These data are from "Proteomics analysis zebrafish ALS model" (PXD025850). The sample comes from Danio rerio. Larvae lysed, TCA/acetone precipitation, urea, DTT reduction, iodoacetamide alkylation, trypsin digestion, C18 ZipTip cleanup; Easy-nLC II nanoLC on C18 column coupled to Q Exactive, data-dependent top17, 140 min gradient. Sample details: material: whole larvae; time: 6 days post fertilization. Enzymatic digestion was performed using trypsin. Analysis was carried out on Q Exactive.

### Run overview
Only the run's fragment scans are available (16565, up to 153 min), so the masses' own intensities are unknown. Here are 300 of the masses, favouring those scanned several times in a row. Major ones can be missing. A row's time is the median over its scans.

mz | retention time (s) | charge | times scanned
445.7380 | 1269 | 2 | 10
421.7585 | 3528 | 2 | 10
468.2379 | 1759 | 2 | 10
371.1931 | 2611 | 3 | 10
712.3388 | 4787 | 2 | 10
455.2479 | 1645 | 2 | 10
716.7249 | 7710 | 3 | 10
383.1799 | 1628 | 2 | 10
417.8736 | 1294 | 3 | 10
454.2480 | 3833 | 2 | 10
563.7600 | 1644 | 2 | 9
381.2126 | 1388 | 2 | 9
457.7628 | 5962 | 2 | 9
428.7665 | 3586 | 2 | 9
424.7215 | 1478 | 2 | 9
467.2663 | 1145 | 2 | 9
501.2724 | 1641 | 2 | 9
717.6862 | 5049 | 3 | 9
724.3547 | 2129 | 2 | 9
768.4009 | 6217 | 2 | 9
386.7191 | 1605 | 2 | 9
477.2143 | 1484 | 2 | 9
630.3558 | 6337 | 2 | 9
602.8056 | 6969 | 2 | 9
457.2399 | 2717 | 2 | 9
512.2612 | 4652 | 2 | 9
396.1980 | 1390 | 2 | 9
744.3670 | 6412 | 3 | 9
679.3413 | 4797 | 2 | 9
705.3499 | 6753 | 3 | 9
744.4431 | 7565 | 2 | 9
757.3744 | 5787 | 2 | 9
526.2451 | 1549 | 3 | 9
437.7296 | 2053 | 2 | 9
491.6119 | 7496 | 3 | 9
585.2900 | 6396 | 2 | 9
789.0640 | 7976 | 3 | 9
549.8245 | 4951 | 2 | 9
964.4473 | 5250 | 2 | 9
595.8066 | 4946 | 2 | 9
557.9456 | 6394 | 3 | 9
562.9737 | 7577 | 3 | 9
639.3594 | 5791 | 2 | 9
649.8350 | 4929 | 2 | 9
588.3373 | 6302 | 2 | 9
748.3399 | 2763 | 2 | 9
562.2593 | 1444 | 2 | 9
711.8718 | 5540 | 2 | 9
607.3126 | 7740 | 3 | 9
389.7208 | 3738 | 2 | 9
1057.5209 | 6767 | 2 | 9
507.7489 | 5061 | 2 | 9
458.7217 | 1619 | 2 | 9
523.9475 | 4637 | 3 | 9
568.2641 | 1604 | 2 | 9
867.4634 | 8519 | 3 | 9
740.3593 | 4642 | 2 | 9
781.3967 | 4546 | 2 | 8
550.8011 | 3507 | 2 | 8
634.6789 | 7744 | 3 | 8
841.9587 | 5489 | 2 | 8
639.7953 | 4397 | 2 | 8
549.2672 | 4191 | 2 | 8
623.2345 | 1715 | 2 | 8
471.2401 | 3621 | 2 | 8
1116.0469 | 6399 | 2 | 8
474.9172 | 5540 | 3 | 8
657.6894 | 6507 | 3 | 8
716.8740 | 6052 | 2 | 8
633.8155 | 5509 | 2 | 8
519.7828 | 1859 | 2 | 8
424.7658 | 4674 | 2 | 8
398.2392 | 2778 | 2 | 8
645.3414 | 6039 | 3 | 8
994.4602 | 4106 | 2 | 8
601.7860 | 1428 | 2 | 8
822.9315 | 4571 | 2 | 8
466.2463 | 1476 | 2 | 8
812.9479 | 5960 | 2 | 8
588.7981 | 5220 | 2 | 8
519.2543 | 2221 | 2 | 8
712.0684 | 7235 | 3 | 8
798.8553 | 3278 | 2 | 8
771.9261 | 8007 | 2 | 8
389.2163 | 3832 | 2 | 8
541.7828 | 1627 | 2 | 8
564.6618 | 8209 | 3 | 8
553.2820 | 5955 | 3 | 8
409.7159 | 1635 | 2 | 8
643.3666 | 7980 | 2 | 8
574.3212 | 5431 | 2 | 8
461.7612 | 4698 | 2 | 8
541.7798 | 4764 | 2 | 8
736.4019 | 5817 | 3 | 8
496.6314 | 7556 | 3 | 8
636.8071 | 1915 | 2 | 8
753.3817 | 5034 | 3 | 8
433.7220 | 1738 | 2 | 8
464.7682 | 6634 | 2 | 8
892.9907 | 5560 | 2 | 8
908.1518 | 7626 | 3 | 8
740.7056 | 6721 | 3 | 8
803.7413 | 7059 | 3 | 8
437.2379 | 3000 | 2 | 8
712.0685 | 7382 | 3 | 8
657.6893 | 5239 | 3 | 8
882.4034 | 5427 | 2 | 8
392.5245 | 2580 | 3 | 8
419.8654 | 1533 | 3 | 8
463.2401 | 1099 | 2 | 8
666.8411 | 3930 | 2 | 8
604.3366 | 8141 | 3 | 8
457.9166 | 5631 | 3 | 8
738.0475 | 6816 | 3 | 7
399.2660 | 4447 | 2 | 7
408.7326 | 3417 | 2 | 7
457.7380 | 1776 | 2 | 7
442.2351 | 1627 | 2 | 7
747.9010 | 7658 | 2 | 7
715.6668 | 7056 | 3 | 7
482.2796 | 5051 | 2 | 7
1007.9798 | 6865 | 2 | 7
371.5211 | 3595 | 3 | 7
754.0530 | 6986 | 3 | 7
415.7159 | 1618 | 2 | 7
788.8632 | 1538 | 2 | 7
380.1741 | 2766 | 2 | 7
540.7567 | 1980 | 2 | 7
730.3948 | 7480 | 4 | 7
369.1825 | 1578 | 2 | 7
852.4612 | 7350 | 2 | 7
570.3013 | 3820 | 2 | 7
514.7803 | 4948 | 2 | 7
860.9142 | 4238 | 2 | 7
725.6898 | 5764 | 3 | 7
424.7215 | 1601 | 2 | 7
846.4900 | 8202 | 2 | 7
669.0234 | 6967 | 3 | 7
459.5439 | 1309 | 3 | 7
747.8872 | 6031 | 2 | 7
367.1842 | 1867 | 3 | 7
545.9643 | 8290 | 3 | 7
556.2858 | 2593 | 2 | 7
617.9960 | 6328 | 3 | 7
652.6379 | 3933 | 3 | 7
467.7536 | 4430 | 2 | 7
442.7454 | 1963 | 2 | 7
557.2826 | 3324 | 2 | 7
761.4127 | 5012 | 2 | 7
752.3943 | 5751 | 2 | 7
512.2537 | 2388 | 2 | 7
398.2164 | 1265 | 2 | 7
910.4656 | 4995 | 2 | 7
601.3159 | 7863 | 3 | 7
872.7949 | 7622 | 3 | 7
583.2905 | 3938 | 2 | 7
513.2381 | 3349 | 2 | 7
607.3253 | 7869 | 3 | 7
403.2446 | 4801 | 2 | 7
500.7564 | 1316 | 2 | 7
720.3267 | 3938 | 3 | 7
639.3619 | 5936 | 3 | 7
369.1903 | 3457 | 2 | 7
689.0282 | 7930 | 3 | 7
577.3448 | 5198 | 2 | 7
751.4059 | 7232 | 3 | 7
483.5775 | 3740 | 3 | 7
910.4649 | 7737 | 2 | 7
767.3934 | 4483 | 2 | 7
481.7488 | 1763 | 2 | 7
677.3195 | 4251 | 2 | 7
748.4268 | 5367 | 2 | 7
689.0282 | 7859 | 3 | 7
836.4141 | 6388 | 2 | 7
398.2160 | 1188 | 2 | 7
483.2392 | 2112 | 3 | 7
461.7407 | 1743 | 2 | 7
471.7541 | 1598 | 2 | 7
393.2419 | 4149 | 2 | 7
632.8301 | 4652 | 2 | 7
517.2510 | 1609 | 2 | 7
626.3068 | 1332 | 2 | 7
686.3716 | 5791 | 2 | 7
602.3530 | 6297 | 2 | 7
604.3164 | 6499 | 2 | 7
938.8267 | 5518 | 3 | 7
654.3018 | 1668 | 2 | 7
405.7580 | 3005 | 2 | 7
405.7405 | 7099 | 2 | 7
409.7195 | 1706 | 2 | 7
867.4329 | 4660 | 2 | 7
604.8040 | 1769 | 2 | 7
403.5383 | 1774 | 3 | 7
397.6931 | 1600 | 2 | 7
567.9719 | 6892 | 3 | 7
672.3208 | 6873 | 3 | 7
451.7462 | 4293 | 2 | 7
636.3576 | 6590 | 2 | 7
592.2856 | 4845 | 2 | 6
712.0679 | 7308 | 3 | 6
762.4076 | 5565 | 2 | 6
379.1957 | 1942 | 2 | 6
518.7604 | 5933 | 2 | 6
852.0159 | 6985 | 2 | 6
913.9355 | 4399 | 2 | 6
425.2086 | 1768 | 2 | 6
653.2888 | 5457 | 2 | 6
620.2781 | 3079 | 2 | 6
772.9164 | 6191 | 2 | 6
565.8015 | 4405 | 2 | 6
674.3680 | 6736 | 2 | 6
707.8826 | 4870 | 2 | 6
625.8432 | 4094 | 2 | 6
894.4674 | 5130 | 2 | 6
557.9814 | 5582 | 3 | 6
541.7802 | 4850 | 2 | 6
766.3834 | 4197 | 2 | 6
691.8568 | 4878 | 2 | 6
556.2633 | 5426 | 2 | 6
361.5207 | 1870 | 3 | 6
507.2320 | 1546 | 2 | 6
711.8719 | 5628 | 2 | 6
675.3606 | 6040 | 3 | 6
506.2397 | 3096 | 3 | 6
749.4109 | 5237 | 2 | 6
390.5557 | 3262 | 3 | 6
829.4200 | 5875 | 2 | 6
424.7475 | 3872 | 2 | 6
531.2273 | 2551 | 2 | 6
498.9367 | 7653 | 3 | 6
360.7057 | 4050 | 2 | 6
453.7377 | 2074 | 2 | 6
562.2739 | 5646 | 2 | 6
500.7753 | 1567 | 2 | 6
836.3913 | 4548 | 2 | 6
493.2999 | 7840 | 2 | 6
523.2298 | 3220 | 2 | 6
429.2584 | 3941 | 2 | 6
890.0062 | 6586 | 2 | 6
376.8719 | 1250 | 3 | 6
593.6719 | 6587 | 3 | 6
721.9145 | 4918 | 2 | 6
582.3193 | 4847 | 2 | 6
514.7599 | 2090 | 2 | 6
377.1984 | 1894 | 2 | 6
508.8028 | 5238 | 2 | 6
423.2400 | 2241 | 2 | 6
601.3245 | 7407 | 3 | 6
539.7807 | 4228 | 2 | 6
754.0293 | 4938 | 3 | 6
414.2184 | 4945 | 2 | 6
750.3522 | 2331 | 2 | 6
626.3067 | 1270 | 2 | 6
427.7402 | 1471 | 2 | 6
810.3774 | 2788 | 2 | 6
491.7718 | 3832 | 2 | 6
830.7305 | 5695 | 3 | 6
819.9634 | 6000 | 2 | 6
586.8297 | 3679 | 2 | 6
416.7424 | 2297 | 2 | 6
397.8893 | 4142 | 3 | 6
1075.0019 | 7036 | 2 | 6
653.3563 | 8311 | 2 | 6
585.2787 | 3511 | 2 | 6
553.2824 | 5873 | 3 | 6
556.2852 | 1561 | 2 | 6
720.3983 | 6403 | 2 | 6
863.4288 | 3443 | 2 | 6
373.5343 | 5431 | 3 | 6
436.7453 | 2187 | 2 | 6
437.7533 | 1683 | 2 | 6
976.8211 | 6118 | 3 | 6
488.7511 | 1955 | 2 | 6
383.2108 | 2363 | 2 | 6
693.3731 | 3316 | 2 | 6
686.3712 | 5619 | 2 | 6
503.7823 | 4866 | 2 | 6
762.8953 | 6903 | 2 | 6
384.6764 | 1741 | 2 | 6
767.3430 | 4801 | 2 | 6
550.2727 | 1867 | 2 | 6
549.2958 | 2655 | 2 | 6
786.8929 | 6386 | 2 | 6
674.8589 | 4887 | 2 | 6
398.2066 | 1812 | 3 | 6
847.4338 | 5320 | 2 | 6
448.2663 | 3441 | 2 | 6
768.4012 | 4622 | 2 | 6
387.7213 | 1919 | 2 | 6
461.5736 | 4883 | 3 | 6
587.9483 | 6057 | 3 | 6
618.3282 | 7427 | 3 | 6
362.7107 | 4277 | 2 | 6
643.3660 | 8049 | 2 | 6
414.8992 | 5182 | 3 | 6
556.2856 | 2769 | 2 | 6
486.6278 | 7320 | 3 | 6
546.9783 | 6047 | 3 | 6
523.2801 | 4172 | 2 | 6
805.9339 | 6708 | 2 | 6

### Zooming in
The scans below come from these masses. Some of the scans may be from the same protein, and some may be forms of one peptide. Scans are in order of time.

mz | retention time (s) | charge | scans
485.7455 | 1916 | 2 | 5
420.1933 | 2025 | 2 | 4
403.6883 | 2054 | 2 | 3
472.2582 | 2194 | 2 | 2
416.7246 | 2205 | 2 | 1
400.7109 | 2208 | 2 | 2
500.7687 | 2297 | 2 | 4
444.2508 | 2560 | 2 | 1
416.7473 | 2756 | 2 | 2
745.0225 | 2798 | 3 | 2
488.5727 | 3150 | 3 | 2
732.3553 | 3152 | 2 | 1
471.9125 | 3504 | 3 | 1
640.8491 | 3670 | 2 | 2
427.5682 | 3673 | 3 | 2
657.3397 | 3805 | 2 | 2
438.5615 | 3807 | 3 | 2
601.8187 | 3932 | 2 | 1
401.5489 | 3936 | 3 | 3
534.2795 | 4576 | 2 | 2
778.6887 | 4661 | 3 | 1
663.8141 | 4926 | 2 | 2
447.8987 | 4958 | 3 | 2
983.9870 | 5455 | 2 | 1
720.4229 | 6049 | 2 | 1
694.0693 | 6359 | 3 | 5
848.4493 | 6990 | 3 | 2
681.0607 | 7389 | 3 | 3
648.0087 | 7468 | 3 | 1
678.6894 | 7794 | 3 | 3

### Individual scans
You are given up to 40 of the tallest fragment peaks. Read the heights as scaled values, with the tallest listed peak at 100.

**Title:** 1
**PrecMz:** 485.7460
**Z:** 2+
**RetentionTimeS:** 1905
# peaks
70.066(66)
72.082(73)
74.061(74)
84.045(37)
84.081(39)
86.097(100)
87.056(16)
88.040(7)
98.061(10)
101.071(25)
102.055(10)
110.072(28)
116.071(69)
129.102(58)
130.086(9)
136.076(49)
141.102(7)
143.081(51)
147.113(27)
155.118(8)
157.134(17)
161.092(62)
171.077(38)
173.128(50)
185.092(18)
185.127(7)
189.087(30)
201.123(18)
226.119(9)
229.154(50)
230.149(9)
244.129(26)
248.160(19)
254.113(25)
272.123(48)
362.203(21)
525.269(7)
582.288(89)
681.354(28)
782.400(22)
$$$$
What it could be:
1) STTVGYNTK	0.99
Fragment ions: 582.29 [y5], 74.06 [Imm-T], 72.08 [Imm-V], 161.09 [a2], 129.10 [y1-H2O], 136.08 [Imm-Y], 272.12 [b3-H2O], 84.08 [Imm-K-NH3], 171.08 [b2-H2O], 189.09 [b2], 681.35 [y6], 147.11 [y1], 782.40 [y7], 362.20 [y3], 248.16 [y2], 87.06 [Imm-N], 230.15 [y2-H2O], 130.09 [y1-NH3], 525.27 [y4]

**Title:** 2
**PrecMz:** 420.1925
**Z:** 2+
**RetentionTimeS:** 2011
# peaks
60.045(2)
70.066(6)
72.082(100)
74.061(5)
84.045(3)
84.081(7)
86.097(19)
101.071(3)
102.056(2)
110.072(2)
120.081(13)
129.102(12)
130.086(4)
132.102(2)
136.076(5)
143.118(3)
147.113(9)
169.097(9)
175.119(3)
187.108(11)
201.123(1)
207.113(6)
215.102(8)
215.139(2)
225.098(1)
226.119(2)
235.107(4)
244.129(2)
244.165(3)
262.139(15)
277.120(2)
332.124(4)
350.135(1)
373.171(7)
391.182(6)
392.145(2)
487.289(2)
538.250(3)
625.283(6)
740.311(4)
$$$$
What it could be:
1) VDSFEDK	0.99
Fragment ions: 72.08 [Imm-V], 262.14 [y2], 120.08 [Imm-F], 129.10 [y1-H2O], 187.11 [a2], 147.11 [y1], 215.10 [b2], 373.17 [y3-H2O], 84.08 [Imm-K-NH3], 625.28 [y5], 207.11 [SF-CO internal], 391.18 [y3], 235.11 [SF internal], 130.09 [y1-NH3], 332.12 [DSF-H2O internal], 740.31 [y6], 84.05 [Imm-E-H2O], 538.25 [y4], 244.13 [y2-H2O], 102.06 [Imm-E], 60.05 [Imm-S], 277.12 [FE internal], 392.15 [FED internal], 350.14 [DSF internal]

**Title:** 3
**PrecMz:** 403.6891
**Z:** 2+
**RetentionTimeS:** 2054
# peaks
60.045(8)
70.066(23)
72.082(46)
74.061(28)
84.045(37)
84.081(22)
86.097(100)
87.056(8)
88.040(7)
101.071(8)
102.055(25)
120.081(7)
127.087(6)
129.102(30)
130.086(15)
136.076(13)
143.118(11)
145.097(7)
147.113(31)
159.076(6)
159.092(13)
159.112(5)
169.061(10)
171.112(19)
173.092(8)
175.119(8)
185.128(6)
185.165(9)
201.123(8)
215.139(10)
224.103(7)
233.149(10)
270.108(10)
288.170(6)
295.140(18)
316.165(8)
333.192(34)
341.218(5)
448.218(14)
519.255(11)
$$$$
What it could be:
1) EGTADWK	0.99
Fragment ions: 84.05 [Imm-E-H2O], 333.19 [y2], 147.11 [y1], 129.10 [y1-H2O], 74.06 [Imm-T], 102.06 [a1], 84.08 [Imm-K-NH3], 130.09 [y1-NH3], 448.22 [y3], 159.09 [Imm-W], 519.26 [y4], 169.06 [b2-H2O], 270.11 [b3-H2O], 316.17 [y2-NH3], 88.04 [Imm-D], 159.08 [a2]

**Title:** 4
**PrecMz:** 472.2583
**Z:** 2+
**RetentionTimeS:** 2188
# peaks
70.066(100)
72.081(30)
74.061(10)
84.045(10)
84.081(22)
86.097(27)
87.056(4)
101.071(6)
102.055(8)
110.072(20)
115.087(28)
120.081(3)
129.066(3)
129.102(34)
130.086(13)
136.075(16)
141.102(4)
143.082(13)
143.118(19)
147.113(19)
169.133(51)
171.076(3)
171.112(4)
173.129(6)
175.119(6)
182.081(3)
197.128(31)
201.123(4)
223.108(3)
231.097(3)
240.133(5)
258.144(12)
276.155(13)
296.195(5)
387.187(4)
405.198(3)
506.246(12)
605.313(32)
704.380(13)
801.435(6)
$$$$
What it could be:
1) AAPVVTEEK	0.99
Fragment ions: 70.07 [Imm-P], 169.13 [PV-CO internal], 129.10 [y1-H2O], 605.31 [y5], 197.13 [PV internal], 72.08 [Imm-V], 115.09 [a2], 84.08 [Imm-K-NH3], 147.11 [y1], 143.08 [b2], 276.16 [y2], 704.38 [y6], 130.09 [y1-NH3], 506.25 [y4], 258.14 [y2-H2O], 84.05 [Imm-E-H2O], 74.06 [Imm-T], 102.06 [Imm-E], 173.13 [VT-CO internal], 801.44 [y7], 240.13 [b3], 296.20 [PVV internal], 201.12 [VT internal], 387.19 [y3-H2O], 405.20 [y3], 231.10 [TE internal]

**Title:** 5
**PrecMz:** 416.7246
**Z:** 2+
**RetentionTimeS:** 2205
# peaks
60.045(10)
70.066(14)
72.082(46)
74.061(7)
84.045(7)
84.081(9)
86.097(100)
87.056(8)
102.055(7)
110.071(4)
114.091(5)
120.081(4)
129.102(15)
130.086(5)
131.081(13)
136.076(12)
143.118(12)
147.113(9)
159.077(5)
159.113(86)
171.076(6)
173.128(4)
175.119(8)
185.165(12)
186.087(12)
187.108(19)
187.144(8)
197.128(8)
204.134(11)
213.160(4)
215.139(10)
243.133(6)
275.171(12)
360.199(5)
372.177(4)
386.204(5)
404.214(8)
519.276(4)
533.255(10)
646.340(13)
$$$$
What it could be:
1) SVIEEAGK	0.99
Fragment ions: 86.10 [Imm-L/I], 159.11 [a2], 72.08 [Imm-V], 187.11 [b2], 129.10 [y1-H2O], 646.34 [y6], 185.17 [VI-CO internal], 275.17 [y3], 204.13 [y2], 215.14 [IE-CO internal], 533.26 [y5], 60.05 [a1], 84.08 [Imm-K-NH3], 147.11 [y1], 404.21 [y4], 102.06 [Imm-E], 84.05 [Imm-E-H2O], 243.13 [IE internal], 130.09 [y1-NH3], 386.20 [y4-H2O], 213.16 [VI internal], 372.18 [IEE internal]

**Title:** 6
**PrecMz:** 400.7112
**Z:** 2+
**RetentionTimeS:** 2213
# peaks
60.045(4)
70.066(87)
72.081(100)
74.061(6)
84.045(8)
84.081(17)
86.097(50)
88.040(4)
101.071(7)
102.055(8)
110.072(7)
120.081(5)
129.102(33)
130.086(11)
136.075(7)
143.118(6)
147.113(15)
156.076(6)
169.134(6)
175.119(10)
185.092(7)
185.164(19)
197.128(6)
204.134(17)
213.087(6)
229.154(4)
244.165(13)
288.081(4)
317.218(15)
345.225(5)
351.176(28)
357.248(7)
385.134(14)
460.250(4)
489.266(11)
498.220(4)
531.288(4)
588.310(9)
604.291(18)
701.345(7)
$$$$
What it could be:
1) VPDGDLGK	0.99
Fragment ions: 72.08 [Imm-V], 70.07 [Imm-P], 86.10 [Imm-L/I], 129.10 [y1-H2O], 351.18 [y7^2+], 604.29 [y6], 84.08 [Imm-K-NH3], 204.13 [y2], 317.22 [y3], 147.11 [y1], 385.13 [PDGD internal], 489.27 [y5], 130.09 [y1-NH3], 701.35 [y7], 185.09 [PD-CO internal], 197.13 [b2], 169.13 [a2], 213.09 [PD internal], 288.08 [DGD internal], 88.04 [Imm-D], 498.22 [PDGDL internal]

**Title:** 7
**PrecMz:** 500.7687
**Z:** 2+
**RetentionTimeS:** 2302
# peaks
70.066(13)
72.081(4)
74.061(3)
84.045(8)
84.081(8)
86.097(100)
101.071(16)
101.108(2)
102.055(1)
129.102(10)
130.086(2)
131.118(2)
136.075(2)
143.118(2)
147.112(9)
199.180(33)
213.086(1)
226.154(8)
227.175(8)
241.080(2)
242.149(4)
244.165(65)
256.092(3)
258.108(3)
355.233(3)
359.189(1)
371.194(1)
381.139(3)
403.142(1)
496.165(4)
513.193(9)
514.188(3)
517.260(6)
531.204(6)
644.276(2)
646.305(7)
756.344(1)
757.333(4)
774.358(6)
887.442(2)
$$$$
What it could be:
1) ILQEGTDPK	0.99
Fragment ions: 86.10 [Imm-L/I], 244.17 [y2], 199.18 [a2], 101.07 [Imm-Q], 70.07 [Imm-P], 129.10 [y1-H2O], 147.11 [y1], 84.08 [Imm-K-NH3], 227.18 [b2], 84.05 [Imm-E-H2O], 226.15 [y2-H2O], 646.31 [y6], 517.26 [y5], 774.36 [y7], 757.33 [y7-NH3], 242.15 [LQ internal], 258.11 [QE internal], 74.06 [Imm-T], 355.23 [b3], 887.44 [y8], 101.11 [Imm-K], 130.09 [y1-NH3], 756.34 [y7-H2O], 403.14 [EGTD internal], 102.06 [Imm-E], 359.19 [y3], 213.09 [DP internal], 371.19 [LQE internal]

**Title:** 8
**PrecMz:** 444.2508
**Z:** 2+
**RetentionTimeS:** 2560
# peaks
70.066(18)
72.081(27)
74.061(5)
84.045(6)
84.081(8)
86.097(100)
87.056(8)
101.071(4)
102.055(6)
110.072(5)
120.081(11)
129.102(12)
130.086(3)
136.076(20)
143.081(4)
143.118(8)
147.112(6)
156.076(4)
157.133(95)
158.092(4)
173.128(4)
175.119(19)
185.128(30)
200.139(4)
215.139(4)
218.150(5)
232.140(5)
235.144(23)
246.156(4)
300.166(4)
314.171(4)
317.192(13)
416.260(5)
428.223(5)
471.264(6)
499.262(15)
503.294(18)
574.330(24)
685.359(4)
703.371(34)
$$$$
What it could be:
1) AIEASVAAR	0.99
Fragment ions: 86.10 [Imm-L/I], 157.13 [a2], 703.37 [y7], 185.13 [b2], 72.08 [Imm-V], 574.33 [y6], 175.12 [y1], 503.29 [y5], 317.19 [y3], 102.06 [Imm-E], 84.05 [Imm-E-H2O], 416.26 [y4], 158.09 [y1-NH3], 246.16 [y2], 300.17 [y3-NH3], 314.17 [b3], 685.36 [y7-H2O], 143.08 [AA internal]

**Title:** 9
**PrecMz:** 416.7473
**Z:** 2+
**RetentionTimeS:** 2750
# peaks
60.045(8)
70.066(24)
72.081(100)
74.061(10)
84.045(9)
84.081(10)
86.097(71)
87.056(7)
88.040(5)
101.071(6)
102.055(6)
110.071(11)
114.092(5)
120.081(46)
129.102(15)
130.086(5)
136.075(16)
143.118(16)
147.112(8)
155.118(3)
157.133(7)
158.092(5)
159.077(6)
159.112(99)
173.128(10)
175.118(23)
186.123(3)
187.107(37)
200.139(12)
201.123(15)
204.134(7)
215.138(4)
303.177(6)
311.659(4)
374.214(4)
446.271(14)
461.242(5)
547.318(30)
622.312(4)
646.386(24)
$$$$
What it could be:
1) SVVTGTIR	0.98
Fragment ions: 72.08 [Imm-V], 159.11 [a2], 86.10 [Imm-L/I], 187.11 [b2], 547.32 [y5], 646.39 [y6], 175.12 [y1], 201.12 [VT internal], 446.27 [y4], 173.13 [VT-CO internal], 74.06 [Imm-T], 60.05 [a1], 159.08 [TG internal], 158.09 [y1-NH3], 215.14 [TI internal]

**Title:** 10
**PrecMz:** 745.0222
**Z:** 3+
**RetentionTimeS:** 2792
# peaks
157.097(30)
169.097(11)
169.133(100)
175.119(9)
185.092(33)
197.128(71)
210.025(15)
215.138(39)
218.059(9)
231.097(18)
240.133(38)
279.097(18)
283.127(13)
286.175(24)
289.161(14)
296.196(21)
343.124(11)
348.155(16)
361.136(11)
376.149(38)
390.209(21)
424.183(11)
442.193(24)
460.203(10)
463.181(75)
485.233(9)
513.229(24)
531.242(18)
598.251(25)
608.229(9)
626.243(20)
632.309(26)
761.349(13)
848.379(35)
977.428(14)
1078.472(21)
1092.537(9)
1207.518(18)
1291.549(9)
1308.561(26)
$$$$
What it could be:
1) AAPVVTEEKTETESENQTGGR	0.99
Fragment ions: 240.13 [b3], 848.38 [y8], 632.31 [y6], 1308.56 [y12], 296.20 [PVV internal], 1078.47 [y10], 390.21 [y4], 1207.52 [y11], 977.43 [y9], 289.16 [y3], 761.35 [y7], 175.12 [y1]

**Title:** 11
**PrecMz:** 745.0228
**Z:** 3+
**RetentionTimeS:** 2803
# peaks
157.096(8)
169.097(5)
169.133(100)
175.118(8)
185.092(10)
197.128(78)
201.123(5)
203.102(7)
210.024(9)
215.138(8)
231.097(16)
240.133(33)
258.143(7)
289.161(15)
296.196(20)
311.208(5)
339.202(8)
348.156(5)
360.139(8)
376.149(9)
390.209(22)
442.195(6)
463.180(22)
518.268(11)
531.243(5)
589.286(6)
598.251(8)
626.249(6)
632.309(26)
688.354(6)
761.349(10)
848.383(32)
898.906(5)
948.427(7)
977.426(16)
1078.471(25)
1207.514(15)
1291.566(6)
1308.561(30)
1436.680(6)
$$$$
Same precursor as scan 10 and at about the same time. Recurring here: scan 10's y4, y6, y7, y8, y9, y10, y11 and y12.
What it could be:
1) AAPVVTEEKTETESENQTGGR	0.99
Fragment ions: 169.13 [PV-CO internal], 197.13 [PV internal], 240.13 [b3], 848.38 [y8], 1308.56 [y12], 632.31 [y6], 1078.47 [y10], 390.21 [y4], 296.20 [PVV internal], 977.43 [y9], 231.10 [TE internal], 289.16 [y3], 1207.51 [y11], 518.27 [y5], 761.35 [y7], 339.20 [b4], 360.14 [TEE internal], 175.12 [y1], 203.10 [TE-CO internal], 258.14 [EK internal], 169.10 [AP internal], 201.12 [VT internal], 311.21 [a4]

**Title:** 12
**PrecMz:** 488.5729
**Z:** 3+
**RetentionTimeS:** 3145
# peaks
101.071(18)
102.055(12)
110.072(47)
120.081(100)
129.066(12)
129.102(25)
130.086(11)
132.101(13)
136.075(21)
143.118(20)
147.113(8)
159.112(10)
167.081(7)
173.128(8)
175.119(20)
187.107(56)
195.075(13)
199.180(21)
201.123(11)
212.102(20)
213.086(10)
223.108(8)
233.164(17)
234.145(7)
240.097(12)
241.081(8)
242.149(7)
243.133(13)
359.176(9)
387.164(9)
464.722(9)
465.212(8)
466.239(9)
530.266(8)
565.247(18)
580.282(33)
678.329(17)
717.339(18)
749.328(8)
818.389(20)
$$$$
What it could be:
1) QEFLQTHNQYR	0.99
Fragment ions: 120.08 [Imm-F], 110.07 [Imm-H], 580.28 [y4], 136.08 [Imm-Y], 175.12 [y1], 818.39 [y6], 101.07 [a1], 717.34 [y5], 102.06 [Imm-E], 240.10 [b2-H2O], 466.24 [y3], 359.18 [y5^2+], 387.16 [b3-H2O], 464.72 [y7-H2O^2+], 241.08 [b2-NH3], 530.27 [y8^2+], 465.21 [y7-NH3^2+], 242.15 [LQ internal]

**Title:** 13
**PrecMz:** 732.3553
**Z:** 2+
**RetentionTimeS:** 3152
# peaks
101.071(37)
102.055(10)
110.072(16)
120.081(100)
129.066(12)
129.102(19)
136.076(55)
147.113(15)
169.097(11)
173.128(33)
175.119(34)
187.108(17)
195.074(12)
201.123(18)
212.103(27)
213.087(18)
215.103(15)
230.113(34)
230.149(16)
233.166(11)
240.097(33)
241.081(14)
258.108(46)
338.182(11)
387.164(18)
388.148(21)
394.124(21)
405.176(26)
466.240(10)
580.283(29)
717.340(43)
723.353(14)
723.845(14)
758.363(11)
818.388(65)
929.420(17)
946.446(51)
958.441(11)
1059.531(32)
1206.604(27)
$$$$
Same neutral mass as scan 12, at another charge and at about the same time. The peaks in common include that scan's y1, y3, y4, y5 and y6.
What it could be:
1) QEFLQTHNQYR	0.99
Fragment ions: 120.08 [Imm-F], 818.39 [y6], 136.08 [Imm-Y], 946.45 [y7], 258.11 [b2], 717.34 [y5], 101.07 [a1], 230.11 [a2], 175.12 [y1], 240.10 [b2-H2O], 1059.53 [y8], 580.28 [y4], 1206.60 [y9], 405.18 [b3], 388.15 [b3-NH3], 387.16 [b3-H2O], 929.42 [y7-NH3], 110.07 [Imm-H], 723.35 [precursor-H2O^2+], 723.85 [precursor-NH3^2+], 241.08 [b2-NH3], 338.18 [y2], 102.06 [Imm-E], 466.24 [y3]

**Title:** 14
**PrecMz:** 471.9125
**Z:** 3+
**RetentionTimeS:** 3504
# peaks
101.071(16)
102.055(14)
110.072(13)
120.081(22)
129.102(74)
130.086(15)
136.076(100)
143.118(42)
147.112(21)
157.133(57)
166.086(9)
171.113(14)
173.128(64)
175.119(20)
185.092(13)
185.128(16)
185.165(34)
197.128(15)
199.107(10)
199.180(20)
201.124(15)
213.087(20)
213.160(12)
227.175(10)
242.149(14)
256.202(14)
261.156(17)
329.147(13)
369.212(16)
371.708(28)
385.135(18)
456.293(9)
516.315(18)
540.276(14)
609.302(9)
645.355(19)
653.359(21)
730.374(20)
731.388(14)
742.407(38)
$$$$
What it could be:
1) VPDGDLGKEIENK	0.90
Fragment ions: 129.10 [y1-H2O], 742.41 [y6-H2O], 371.71 [y6-H2O^2+], 147.11 [y1], 261.16 [y2], 130.09 [y1-NH3], 197.13 [b2], 102.06 [Imm-E], 609.30 [y11^2+]

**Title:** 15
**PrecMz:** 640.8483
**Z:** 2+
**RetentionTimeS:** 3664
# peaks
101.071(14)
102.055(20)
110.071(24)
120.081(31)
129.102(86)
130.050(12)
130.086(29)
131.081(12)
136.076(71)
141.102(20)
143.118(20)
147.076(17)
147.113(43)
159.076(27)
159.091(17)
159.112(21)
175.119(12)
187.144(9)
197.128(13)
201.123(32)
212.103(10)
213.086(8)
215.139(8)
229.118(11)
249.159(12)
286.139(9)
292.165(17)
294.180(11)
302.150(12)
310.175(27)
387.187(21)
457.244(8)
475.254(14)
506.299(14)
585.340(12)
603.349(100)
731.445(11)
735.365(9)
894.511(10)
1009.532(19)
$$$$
What it could be:
1) TGIDYKPPVYK	0.99
Fragment ions: 603.35 [y5], 129.10 [y1-H2O], 136.08 [Imm-Y], 147.11 [y1], 201.12 [ID-CO internal], 130.09 [y1-NH3], 159.08 [b2], 310.18 [y2], 387.19 [b4], 1009.53 [y8], 292.17 [y2-H2O], 506.30 [y4], 197.13 [PV internal], 131.08 [a2], 294.18 [PPV internal], 229.12 [ID internal], 731.45 [y6], 894.51 [y7], 286.14 [GID internal], 457.24 [PPVY internal]

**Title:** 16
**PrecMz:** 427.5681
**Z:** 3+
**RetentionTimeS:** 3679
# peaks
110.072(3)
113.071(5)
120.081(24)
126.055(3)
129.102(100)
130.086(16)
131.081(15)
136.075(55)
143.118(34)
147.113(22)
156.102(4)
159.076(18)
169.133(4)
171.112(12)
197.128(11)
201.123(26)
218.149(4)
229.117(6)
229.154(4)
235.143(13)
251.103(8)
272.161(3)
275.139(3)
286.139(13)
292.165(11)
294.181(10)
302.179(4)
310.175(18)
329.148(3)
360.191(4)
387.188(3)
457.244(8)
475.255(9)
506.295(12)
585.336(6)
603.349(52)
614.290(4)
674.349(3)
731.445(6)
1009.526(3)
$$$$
The same neutral mass as scan 15, at another charge and at about the same time. Recurring here: scan 15's b2, b4, y1, y2, y4, y5, y6 and y8.
What it could be:
1) TGIDYKPPVYK	0.99
Fragment ions: 129.10 [y1-H2O], 136.08 [Imm-Y], 603.35 [y5], 143.12 [GI-CO internal], 201.12 [ID-CO internal], 147.11 [y1], 310.18 [y2], 159.08 [b2], 130.09 [y1-NH3], 131.08 [a2], 286.14 [GID internal], 171.11 [GI internal], 506.30 [y4], 197.13 [PV internal], 292.17 [y2-H2O], 294.18 [PPV internal], 457.24 [PPVY internal], 229.12 [ID internal], 731.45 [y6], 302.18 [y5^2+], 169.13 [PV-CO internal], 360.19 [PVY internal], 1009.53 [y8], 387.19 [b4], 272.16 [b3]

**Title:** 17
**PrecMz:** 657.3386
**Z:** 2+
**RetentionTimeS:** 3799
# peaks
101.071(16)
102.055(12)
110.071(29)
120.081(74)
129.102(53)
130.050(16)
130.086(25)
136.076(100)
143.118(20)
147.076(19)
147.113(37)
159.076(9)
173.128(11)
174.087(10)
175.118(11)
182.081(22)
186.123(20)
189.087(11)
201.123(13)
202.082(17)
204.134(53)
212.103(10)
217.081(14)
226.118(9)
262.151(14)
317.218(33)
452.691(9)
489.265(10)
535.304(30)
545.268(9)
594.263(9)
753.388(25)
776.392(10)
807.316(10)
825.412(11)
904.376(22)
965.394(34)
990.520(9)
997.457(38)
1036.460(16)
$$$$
Against scan 6, this peptide measures about 513.25 Da heavier. The peaks in common include scan 6's y1, y2, y3 and y5.
What it could be:
1) EDLRVPDGDLGK	0.90
Fragment ions: 204.13 [y2], 129.10 [y1-H2O], 997.46 [b9], 147.11 [y1], 317.22 [y3], 535.30 [y10^2+], 130.09 [y1-NH3], 186.12 [y2-H2O], 217.08 [a2], 102.06 [a1], 825.41 [b7], 489.27 [y5]

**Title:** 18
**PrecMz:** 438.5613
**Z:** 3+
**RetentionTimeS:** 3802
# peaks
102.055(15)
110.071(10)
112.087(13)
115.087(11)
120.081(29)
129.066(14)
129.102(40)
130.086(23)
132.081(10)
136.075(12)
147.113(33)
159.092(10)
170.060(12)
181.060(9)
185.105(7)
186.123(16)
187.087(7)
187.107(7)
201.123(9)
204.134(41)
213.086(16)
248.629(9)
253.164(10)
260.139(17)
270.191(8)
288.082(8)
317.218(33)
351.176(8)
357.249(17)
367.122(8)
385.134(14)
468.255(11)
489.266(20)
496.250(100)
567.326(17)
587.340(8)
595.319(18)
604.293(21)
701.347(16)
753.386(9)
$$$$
The same neutral mass as scan 17, at another charge and at about the same time. The peaks in common include scan 17's y1, y2, y3 and y5.
What it could be:
1) EDLRVPDGDLGK	0.99
Fragment ions: 496.25 [b4-H2O], 204.13 [y2], 129.10 [y1-H2O], 317.22 [y3], 147.11 [y1], 130.09 [y1-NH3], 604.29 [y6], 489.27 [y5], 595.32 [b5-H2O], 186.12 [y2-H2O], 701.35 [y7], 213.09 [PD internal], 102.06 [a1], 385.13 [PDGD internal], 112.09 [Imm-R-NH3], 468.26 [RVPD internal], 248.63 [b4-H2O^2+], 351.18 [y7^2+], 288.08 [DGD internal], 270.19 [LR internal], 187.11 [y2-NH3]

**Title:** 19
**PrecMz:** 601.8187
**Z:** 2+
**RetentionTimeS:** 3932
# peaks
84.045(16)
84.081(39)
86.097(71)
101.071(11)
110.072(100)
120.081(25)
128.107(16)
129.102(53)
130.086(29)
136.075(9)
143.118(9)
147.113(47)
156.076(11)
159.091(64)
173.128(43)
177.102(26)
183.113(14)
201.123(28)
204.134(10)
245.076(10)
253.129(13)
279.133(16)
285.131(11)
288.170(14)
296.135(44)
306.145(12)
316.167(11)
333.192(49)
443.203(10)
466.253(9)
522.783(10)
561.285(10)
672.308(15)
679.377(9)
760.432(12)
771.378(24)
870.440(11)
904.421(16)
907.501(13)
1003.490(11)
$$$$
What it could be:
1) TGHFTQVVWK	0.99
Fragment ions: 110.07 [Imm-H], 159.09 [Imm-W], 129.10 [y1-H2O], 333.19 [y2], 147.11 [y1], 296.14 [b3], 84.08 [Imm-K-NH3], 130.09 [y1-NH3], 120.08 [Imm-F], 771.38 [b7], 84.05 [Imm-Q-NH3], 672.31 [b6], 907.50 [y7], 760.43 [y6], 285.13 [HF internal], 870.44 [b8], 101.07 [Imm-Q], 316.17 [y2-NH3], 443.20 [b4], 522.78 [y8^2+]

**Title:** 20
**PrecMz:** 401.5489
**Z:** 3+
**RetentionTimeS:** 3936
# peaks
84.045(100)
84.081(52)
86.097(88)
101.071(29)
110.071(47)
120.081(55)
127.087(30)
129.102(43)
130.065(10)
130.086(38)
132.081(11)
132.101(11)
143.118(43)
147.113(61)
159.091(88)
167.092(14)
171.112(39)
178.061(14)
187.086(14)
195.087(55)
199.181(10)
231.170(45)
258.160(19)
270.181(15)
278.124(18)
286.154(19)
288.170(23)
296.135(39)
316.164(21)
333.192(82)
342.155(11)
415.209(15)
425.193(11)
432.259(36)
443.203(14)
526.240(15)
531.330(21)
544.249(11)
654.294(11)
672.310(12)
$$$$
The same neutral mass as scan 19, at another charge and at about the same time. Recurring here: that scan's b3, b4, b6, y1 and y2.
What it could be:
1) TGHFTQVVWK	0.99
Fragment ions: 84.05 [Imm-Q-NH3], 159.09 [Imm-W], 333.19 [y2], 147.11 [y1], 120.08 [Imm-F], 195.09 [GH internal], 84.08 [Imm-K-NH3], 110.07 [Imm-H], 129.10 [y1-H2O], 296.14 [b3], 130.09 [y1-NH3], 432.26 [y3], 101.07 [Imm-Q], 531.33 [y4], 316.16 [y2-NH3], 258.16 [VW-CO internal], 286.15 [VW internal], 278.12 [b3-H2O], 415.21 [a4], 526.24 [b5-H2O], 443.20 [b4], 167.09 [GH-CO internal], 672.31 [b6], 654.29 [b6-H2O], 342.16 [GHF internal], 425.19 [b4-H2O], 544.25 [b5]

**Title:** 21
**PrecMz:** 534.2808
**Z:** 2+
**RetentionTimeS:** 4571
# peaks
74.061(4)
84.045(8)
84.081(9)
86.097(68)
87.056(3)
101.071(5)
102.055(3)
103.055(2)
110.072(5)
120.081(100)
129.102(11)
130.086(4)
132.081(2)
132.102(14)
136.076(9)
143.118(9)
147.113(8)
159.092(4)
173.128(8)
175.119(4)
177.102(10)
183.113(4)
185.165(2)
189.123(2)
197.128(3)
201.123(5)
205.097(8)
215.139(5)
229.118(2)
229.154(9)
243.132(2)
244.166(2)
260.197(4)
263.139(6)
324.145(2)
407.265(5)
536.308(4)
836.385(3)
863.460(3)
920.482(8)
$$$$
What it could be:
1) FGGGNVEFLK	0.99
Fragment ions: 120.08 [Imm-F], 86.10 [Imm-L/I], 129.10 [y1-H2O], 177.10 [a2], 84.08 [Imm-K-NH3], 920.48 [y9], 84.05 [Imm-E-H2O], 147.11 [y1], 205.10 [b2], 407.27 [y3], 201.12 [VE-CO internal], 130.09 [y1-NH3], 260.20 [y2], 536.31 [y4], 863.46 [y8], 102.06 [Imm-E], 87.06 [Imm-N], 229.12 [VE internal]

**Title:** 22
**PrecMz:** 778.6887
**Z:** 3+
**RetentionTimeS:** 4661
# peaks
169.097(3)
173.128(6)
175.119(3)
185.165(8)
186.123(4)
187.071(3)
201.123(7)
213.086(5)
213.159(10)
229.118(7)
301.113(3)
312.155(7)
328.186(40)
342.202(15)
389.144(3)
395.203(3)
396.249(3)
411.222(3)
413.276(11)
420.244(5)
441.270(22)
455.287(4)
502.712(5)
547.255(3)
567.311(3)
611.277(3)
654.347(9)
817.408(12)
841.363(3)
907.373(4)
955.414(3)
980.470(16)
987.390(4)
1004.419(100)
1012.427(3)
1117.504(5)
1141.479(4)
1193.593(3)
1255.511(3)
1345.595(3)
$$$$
What it could be:
1) SLGHSETENGENVYYSFSSVK	0.99
Fragment ions: 980.47 [y8], 817.41 [y7], 654.35 [y6], 201.12 [b2], 173.13 [a2], 420.24 [y4], 1141.48 [b11], 955.41 [b9], 841.36 [b8], 301.11 [ENG internal], 395.20 [b4], 1255.51 [b12], 611.28 [b6], 1193.59 [y10], 567.31 [y5], 1012.43 [b10]
Probably co-isolated: VLDLIPAC(+57.02)ENSGNR (2+), giving 175.12 [y1], 213.16 [b2], 328.19 [b3], 441.27 [b4], 547.26 [y5], 907.37 [y8], 1004.42 [y9], 1117.50 [y10]

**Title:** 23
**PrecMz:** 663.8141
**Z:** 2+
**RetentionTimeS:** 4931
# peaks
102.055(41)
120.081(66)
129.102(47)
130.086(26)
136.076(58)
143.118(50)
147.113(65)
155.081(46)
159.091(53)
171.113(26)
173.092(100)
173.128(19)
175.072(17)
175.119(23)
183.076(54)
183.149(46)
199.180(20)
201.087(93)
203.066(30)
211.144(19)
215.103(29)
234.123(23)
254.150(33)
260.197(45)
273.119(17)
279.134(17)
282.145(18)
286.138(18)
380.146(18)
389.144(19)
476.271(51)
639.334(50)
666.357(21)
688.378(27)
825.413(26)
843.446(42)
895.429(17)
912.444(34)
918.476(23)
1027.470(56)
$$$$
What it could be:
1) EAVDSWYSEIK	0.99
Fragment ions: 173.09 [a2], 201.09 [b2], 147.11 [y1], 136.08 [Imm-Y], 1027.47 [y8], 183.08 [b2-H2O], 159.09 [Imm-W], 476.27 [y4], 143.12 [AV-CO internal], 639.33 [y5], 129.10 [y1-H2O], 260.20 [y2], 102.06 [a1], 912.44 [y7], 203.07 [DS internal], 215.10 [VD internal], 130.09 [y1-NH3], 825.41 [y6], 171.11 [AV internal], 389.14 [DSW internal], 286.14 [AVD internal], 380.15 [YSE internal], 282.15 [b3-H2O], 175.07 [DS-CO internal]

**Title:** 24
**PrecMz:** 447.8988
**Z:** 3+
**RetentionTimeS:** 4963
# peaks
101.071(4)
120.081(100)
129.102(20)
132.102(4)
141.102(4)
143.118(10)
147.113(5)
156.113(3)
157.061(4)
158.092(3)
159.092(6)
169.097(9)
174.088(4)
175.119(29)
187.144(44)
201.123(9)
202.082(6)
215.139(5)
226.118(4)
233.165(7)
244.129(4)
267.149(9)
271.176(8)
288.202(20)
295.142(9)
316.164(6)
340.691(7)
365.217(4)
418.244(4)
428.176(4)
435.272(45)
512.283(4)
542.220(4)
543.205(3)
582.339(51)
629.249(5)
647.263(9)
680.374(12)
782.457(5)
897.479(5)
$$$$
What it could be:
1) NSDKDSIFFIR	0.99
Fragment ions: 120.08 [Imm-F], 582.34 [y4], 435.27 [y3], 175.12 [y1], 288.20 [y2], 267.15 [FF-CO internal], 647.26 [b6], 295.14 [FF internal], 201.12 [SI internal], 271.18 [y2-NH3], 202.08 [b2], 782.46 [y6], 897.48 [y7], 629.25 [b6-H2O], 174.09 [a2], 418.24 [y3-NH3], 428.18 [b4-NH3], 244.13 [DK internal], 542.22 [b5-H2O], 543.21 [b5-NH3], 158.09 [y1-NH3]

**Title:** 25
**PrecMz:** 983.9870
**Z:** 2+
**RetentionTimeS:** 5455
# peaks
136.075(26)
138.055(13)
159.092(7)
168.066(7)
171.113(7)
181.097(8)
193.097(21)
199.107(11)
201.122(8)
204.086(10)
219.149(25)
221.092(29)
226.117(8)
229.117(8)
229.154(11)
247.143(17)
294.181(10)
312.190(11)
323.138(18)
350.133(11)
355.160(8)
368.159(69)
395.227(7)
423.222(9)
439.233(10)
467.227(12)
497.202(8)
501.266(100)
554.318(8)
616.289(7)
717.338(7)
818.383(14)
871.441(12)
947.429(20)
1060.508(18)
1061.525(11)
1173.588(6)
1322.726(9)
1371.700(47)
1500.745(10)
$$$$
What it could be:
1) GYFVEPTIIETTDPQEK	0.99
Fragment ions: 501.27 [y4], 368.16 [b3], 1371.70 [y12], 221.09 [b2], 136.08 [Imm-Y], 219.15 [FV-CO internal], 193.10 [a2], 947.43 [y8], 1060.51 [y9], 247.14 [FV internal], 818.38 [y7], 467.23 [b4], 312.19 [PTI internal], 199.11 [PT internal], 294.18 [PTI-H2O internal], 1500.75 [y13], 439.23 [a4], 554.32 [PTIIE internal], 226.12 [PQ internal], 201.12 [VE-CO internal], 229.12 [VE internal], 355.16 [PQE internal], 181.10 [PT-H2O internal], 717.34 [y6], 616.29 [y5], 171.11 [PT-CO internal], 1173.59 [y10]

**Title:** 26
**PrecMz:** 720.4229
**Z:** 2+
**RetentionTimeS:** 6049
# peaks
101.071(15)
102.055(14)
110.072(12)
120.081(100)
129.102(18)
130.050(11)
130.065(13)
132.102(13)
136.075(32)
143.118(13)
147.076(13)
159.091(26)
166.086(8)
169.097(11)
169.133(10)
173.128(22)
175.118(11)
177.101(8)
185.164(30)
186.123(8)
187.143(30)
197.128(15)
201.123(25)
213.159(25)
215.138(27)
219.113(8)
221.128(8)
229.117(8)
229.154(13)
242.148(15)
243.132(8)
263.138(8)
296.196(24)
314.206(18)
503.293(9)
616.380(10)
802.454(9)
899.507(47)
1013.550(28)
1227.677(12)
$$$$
What it could be:
1) VLTINPWLTQVR	0.99
Fragment ions: 899.51 [y7], 185.16 [a2], 1013.55 [y8], 159.09 [Imm-W], 213.16 [b2], 296.20 [b3-H2O], 314.21 [b3], 101.07 [Imm-Q], 1227.68 [y10], 175.12 [y1], 616.38 [y5], 802.45 [y6], 503.29 [y4]

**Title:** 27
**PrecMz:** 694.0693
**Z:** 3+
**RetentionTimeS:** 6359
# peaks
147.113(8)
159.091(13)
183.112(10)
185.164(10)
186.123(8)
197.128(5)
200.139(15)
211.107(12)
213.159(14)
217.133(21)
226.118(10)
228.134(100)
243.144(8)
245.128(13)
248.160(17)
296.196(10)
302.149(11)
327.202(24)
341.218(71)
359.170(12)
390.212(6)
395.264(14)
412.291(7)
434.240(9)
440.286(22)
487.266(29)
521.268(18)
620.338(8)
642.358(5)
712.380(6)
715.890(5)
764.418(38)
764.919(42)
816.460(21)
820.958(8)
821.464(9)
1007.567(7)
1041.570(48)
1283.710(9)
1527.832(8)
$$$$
What it could be:
1) INLVIPFGGKPQPVVSWTK	0.99
Fragment ions: 228.13 [b2], 341.22 [b3], 1041.57 [y9], 764.92 [y14^2+ 13C], 764.42 [y14^2+], 487.27 [PFGGK internal], 327.20 [NLV internal], 440.29 [b4], 217.13 [PF-CO internal], 816.46 [y7], 521.27 [y4], 248.16 [y2], 200.14 [a2], 213.16 [LV internal], 245.13 [PF internal], 159.09 [Imm-W], 211.11 [b2-NH3], 359.17 [PFGG internal], 302.15 [PFG internal], 185.16 [LV-CO internal], 226.12 [PQ internal], 296.20 [PVV internal], 821.46 [y15^2+ 13C], 434.24 [y3], 1283.71 [y12], 186.12 [GK internal], 147.11 [y1], 243.14 [GGK internal], 620.34 [y5], 1527.83 [y14], 820.96 [y15^2+], 412.29 [a4], 390.21 [FGGK internal], 715.89 [y13^2+], 642.36 [y12^2+], 197.13 [PV internal]

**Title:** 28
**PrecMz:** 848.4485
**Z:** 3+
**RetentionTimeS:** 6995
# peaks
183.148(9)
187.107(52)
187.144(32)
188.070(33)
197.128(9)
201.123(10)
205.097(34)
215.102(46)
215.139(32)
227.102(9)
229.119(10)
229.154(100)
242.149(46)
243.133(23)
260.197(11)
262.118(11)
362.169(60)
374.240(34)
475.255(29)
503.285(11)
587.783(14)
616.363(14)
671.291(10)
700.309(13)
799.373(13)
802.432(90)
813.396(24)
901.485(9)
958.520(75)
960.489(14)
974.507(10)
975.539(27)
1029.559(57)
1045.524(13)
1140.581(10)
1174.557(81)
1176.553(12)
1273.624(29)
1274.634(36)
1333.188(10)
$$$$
What it could be:
1) DVFLKPTDEEVLQAGVGELENLK	0.99
Fragment ions: 802.43 [y7], 1174.56 [b10], 958.52 [y9], 362.17 [b3], 1029.56 [y10], 187.11 [a2], 215.10 [b2], 242.15 [LQ internal], 1274.63 [b11 13C], 374.24 [y3], 215.14 [EL-CO internal], 475.26 [b4], 1273.62 [b11], 813.40 [b15-NH3^2+], 243.13 [EL internal], 616.36 [y5], 587.78 [b10^2+], 1045.52 [b9], 260.20 [y2], 503.29 [y4], 671.29 [PTDEEV internal], 1140.58 [y11-NH3], 229.12 [EV internal], 201.12 [EV-CO internal], 901.49 [y8]

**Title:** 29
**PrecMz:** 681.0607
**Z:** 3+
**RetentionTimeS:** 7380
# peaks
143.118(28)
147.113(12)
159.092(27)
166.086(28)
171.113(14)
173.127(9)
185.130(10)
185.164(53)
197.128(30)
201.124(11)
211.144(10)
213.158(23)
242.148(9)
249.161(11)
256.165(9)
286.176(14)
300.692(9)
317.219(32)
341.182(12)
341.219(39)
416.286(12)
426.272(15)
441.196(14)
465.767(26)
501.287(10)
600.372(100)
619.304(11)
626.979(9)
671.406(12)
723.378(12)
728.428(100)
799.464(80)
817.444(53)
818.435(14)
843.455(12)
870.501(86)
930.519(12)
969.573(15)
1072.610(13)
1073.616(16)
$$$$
What it could be:
1) LVQIEYALAAVAAGAPSVGIK	0.99
Fragment ions: 600.37 [y6], 728.43 [y8], 870.50 [y10], 799.46 [y9], 185.16 [a2], 817.44 [b7], 341.22 [b3], 317.22 [y3], 143.12 [AV-CO internal], 213.16 [b2], 1073.62 [b10 13C], 969.57 [y11], 171.11 [AV internal], 1072.61 [b10], 416.29 [y4], 671.41 [y7], 341.18 [PSVG internal], 930.52 [b8], 147.11 [y1], 185.13 [AL internal], 300.69 [y6^2+], 256.17 [ALA internal], 242.15 [QI internal]

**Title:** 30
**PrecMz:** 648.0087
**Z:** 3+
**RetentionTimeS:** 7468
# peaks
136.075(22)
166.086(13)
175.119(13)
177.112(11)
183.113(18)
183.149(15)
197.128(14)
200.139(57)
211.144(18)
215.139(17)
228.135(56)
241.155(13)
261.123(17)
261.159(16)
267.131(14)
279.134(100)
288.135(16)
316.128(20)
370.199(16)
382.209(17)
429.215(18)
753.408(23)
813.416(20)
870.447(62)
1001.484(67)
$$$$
What it could be:
1) LNATISDLIMGNTYIFR	0.90
Fragment ions: 1001.48 [y8], 870.45 [y7], 200.14 [a2], 228.14 [b2], 136.08 [Imm-Y], 382.21 [b4-H2O], 215.14 [TI internal], 261.16 [IF internal], 197.13 [TI-H2O internal], 175.12 [y1]

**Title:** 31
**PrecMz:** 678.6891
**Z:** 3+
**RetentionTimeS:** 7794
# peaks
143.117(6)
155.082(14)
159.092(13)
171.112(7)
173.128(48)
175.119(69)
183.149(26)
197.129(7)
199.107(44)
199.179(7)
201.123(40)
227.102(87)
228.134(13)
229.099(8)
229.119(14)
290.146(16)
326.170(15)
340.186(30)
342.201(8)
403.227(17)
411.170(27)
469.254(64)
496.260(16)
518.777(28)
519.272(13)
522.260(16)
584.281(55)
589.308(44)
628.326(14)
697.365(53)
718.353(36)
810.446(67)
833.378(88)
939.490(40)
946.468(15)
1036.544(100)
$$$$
What it could be:
1) TVVQAEIDAAPELIDFFR	0.99
Fragment ions: 1036.54 [y8], 227.10 [PE internal], 175.12 [y1], 810.45 [y6], 469.25 [y3], 584.28 [y4], 697.37 [y5], 173.13 [a2], 199.11 [PE-CO internal], 939.49 [y7], 201.12 [b2], 340.19 [PEL internal], 518.78 [y8^2+], 229.12 [ID internal], 628.33 [b6], 228.13 [VQ internal], 342.20 [LID internal]

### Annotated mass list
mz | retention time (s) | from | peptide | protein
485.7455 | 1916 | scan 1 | STTVGYNTK | mybphb
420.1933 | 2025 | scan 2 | VDSFEDK | mybphb
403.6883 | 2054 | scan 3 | EGTADWK | mybphb
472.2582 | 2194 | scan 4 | AAPVVTEEK | lbr
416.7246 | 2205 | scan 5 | SVIEEAGK | aldh4a1
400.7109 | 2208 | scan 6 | VPDGDLGK | eif5a
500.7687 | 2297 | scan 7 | ILQEGTDPK | hadhab
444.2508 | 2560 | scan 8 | AIEASVAAR | aldh4a1
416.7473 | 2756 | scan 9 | SVVTGTIR | aldh4a1
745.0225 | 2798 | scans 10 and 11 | AAPVVTEEKTETESENQTGGR | lbr
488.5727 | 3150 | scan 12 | QEFLQTHNQYR | Golgi-associated plant pathogenesis-related protein 1 (A0A0R4IVU8)
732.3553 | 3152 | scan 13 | QEFLQTHNQYR | Golgi-associated plant pathogenesis-related protein 1 (A0A0R4IVU8)
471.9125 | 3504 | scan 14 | VPDGDLGKEIENK | eif5a
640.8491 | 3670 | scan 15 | TGIDYKPPVYK | mybphb
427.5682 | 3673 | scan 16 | TGIDYKPPVYK | mybphb
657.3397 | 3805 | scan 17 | EDLRVPDGDLGK | eif5a
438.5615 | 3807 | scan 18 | EDLRVPDGDLGK | eif5a
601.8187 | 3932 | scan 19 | TGHFTQVVWK | Golgi-associated plant pathogenesis-related protein 1 (A0A0R4IVU8)
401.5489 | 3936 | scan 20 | TGHFTQVVWK | Golgi-associated plant pathogenesis-related protein 1 (A0A0R4IVU8)
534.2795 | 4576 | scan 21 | FGGGNVEFLK | hadhab
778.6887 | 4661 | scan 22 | SLGHSETENGENVYYSFSSVK | Golgi-associated plant pathogenesis-related protein 1 (A0A0R4IVU8)
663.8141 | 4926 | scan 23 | EAVDSWYSEIK | Golgi-associated plant pathogenesis-related protein 1 (A0A0R4IVU8)
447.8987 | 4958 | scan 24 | NSDKDSIFFIR | mybphb
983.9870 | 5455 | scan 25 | GYFVEPTIIETTDPQEK | aldh4a1
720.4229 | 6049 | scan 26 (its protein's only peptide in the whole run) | VLTINPWLTQVR | lrp2a (rests on one peptide)
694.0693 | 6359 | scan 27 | INLVIPFGGKPQPVVSWTK | mybphb
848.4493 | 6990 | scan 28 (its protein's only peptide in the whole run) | DVFLKPTDEEVLQAGVGELENLK | abca12 (rests on one peptide)
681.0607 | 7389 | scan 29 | LVQIEYALAAVAAGAPSVGIK | psma2b
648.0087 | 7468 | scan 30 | LNATISDLIMGNTYIFR | mybphb
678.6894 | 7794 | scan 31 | TVVQAEIDAAPELIDFFR | aldh4a1

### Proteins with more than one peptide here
- Scans 1, 2, 3, 15, 16, 24, 27 and 30: 7 peptides of Myosin-binding protein H (mybphb, A6H8Q3). These scans cover residues 159-165, 239-257, 271-281, 297-303, 370-386, 411-421 and 439-447 of its 529 residues.
- Scans 4, 10 and 11: 2 peptides of Delta(14)-sterol reductase LBR (lbr, A0A8M9PP65). These scans cover residues 150-170 of its 619 residues.
- Scans 5, 8, 9, 25 and 31: 5 peptides of Delta-1-pyrroline-5-carboxylate dehydrogenase, mitochondrial (aldh4a1, Q7SY23). These scans cover residues 98-106, 147-164, 324-331, 419-435 and 481-488 of its 556 residues.
- Scans 6, 14, 17 and 18: 3 peptides of Eukaryotic translation initiation factor 5A-1 (eif5a, Q6NX89). These scans cover residues 111-127 of its 155 residues.
- Scans 7 and 21: 2 peptides of Trifunctional enzyme subunit alpha, mitochondrial (hadhab, A3KMH5). These scans cover residues 561-569 and 611-620 of its 763 residues.
- Scans 12, 13, 19, 20, 22 and 23: 4 peptides of Golgi-associated plant pathogenesis-related protein 1 (im:7150988, A0A0R4IVU8). These scans cover residues 8-18, 48-68, 75-85 and 98-107 of its 150 residues.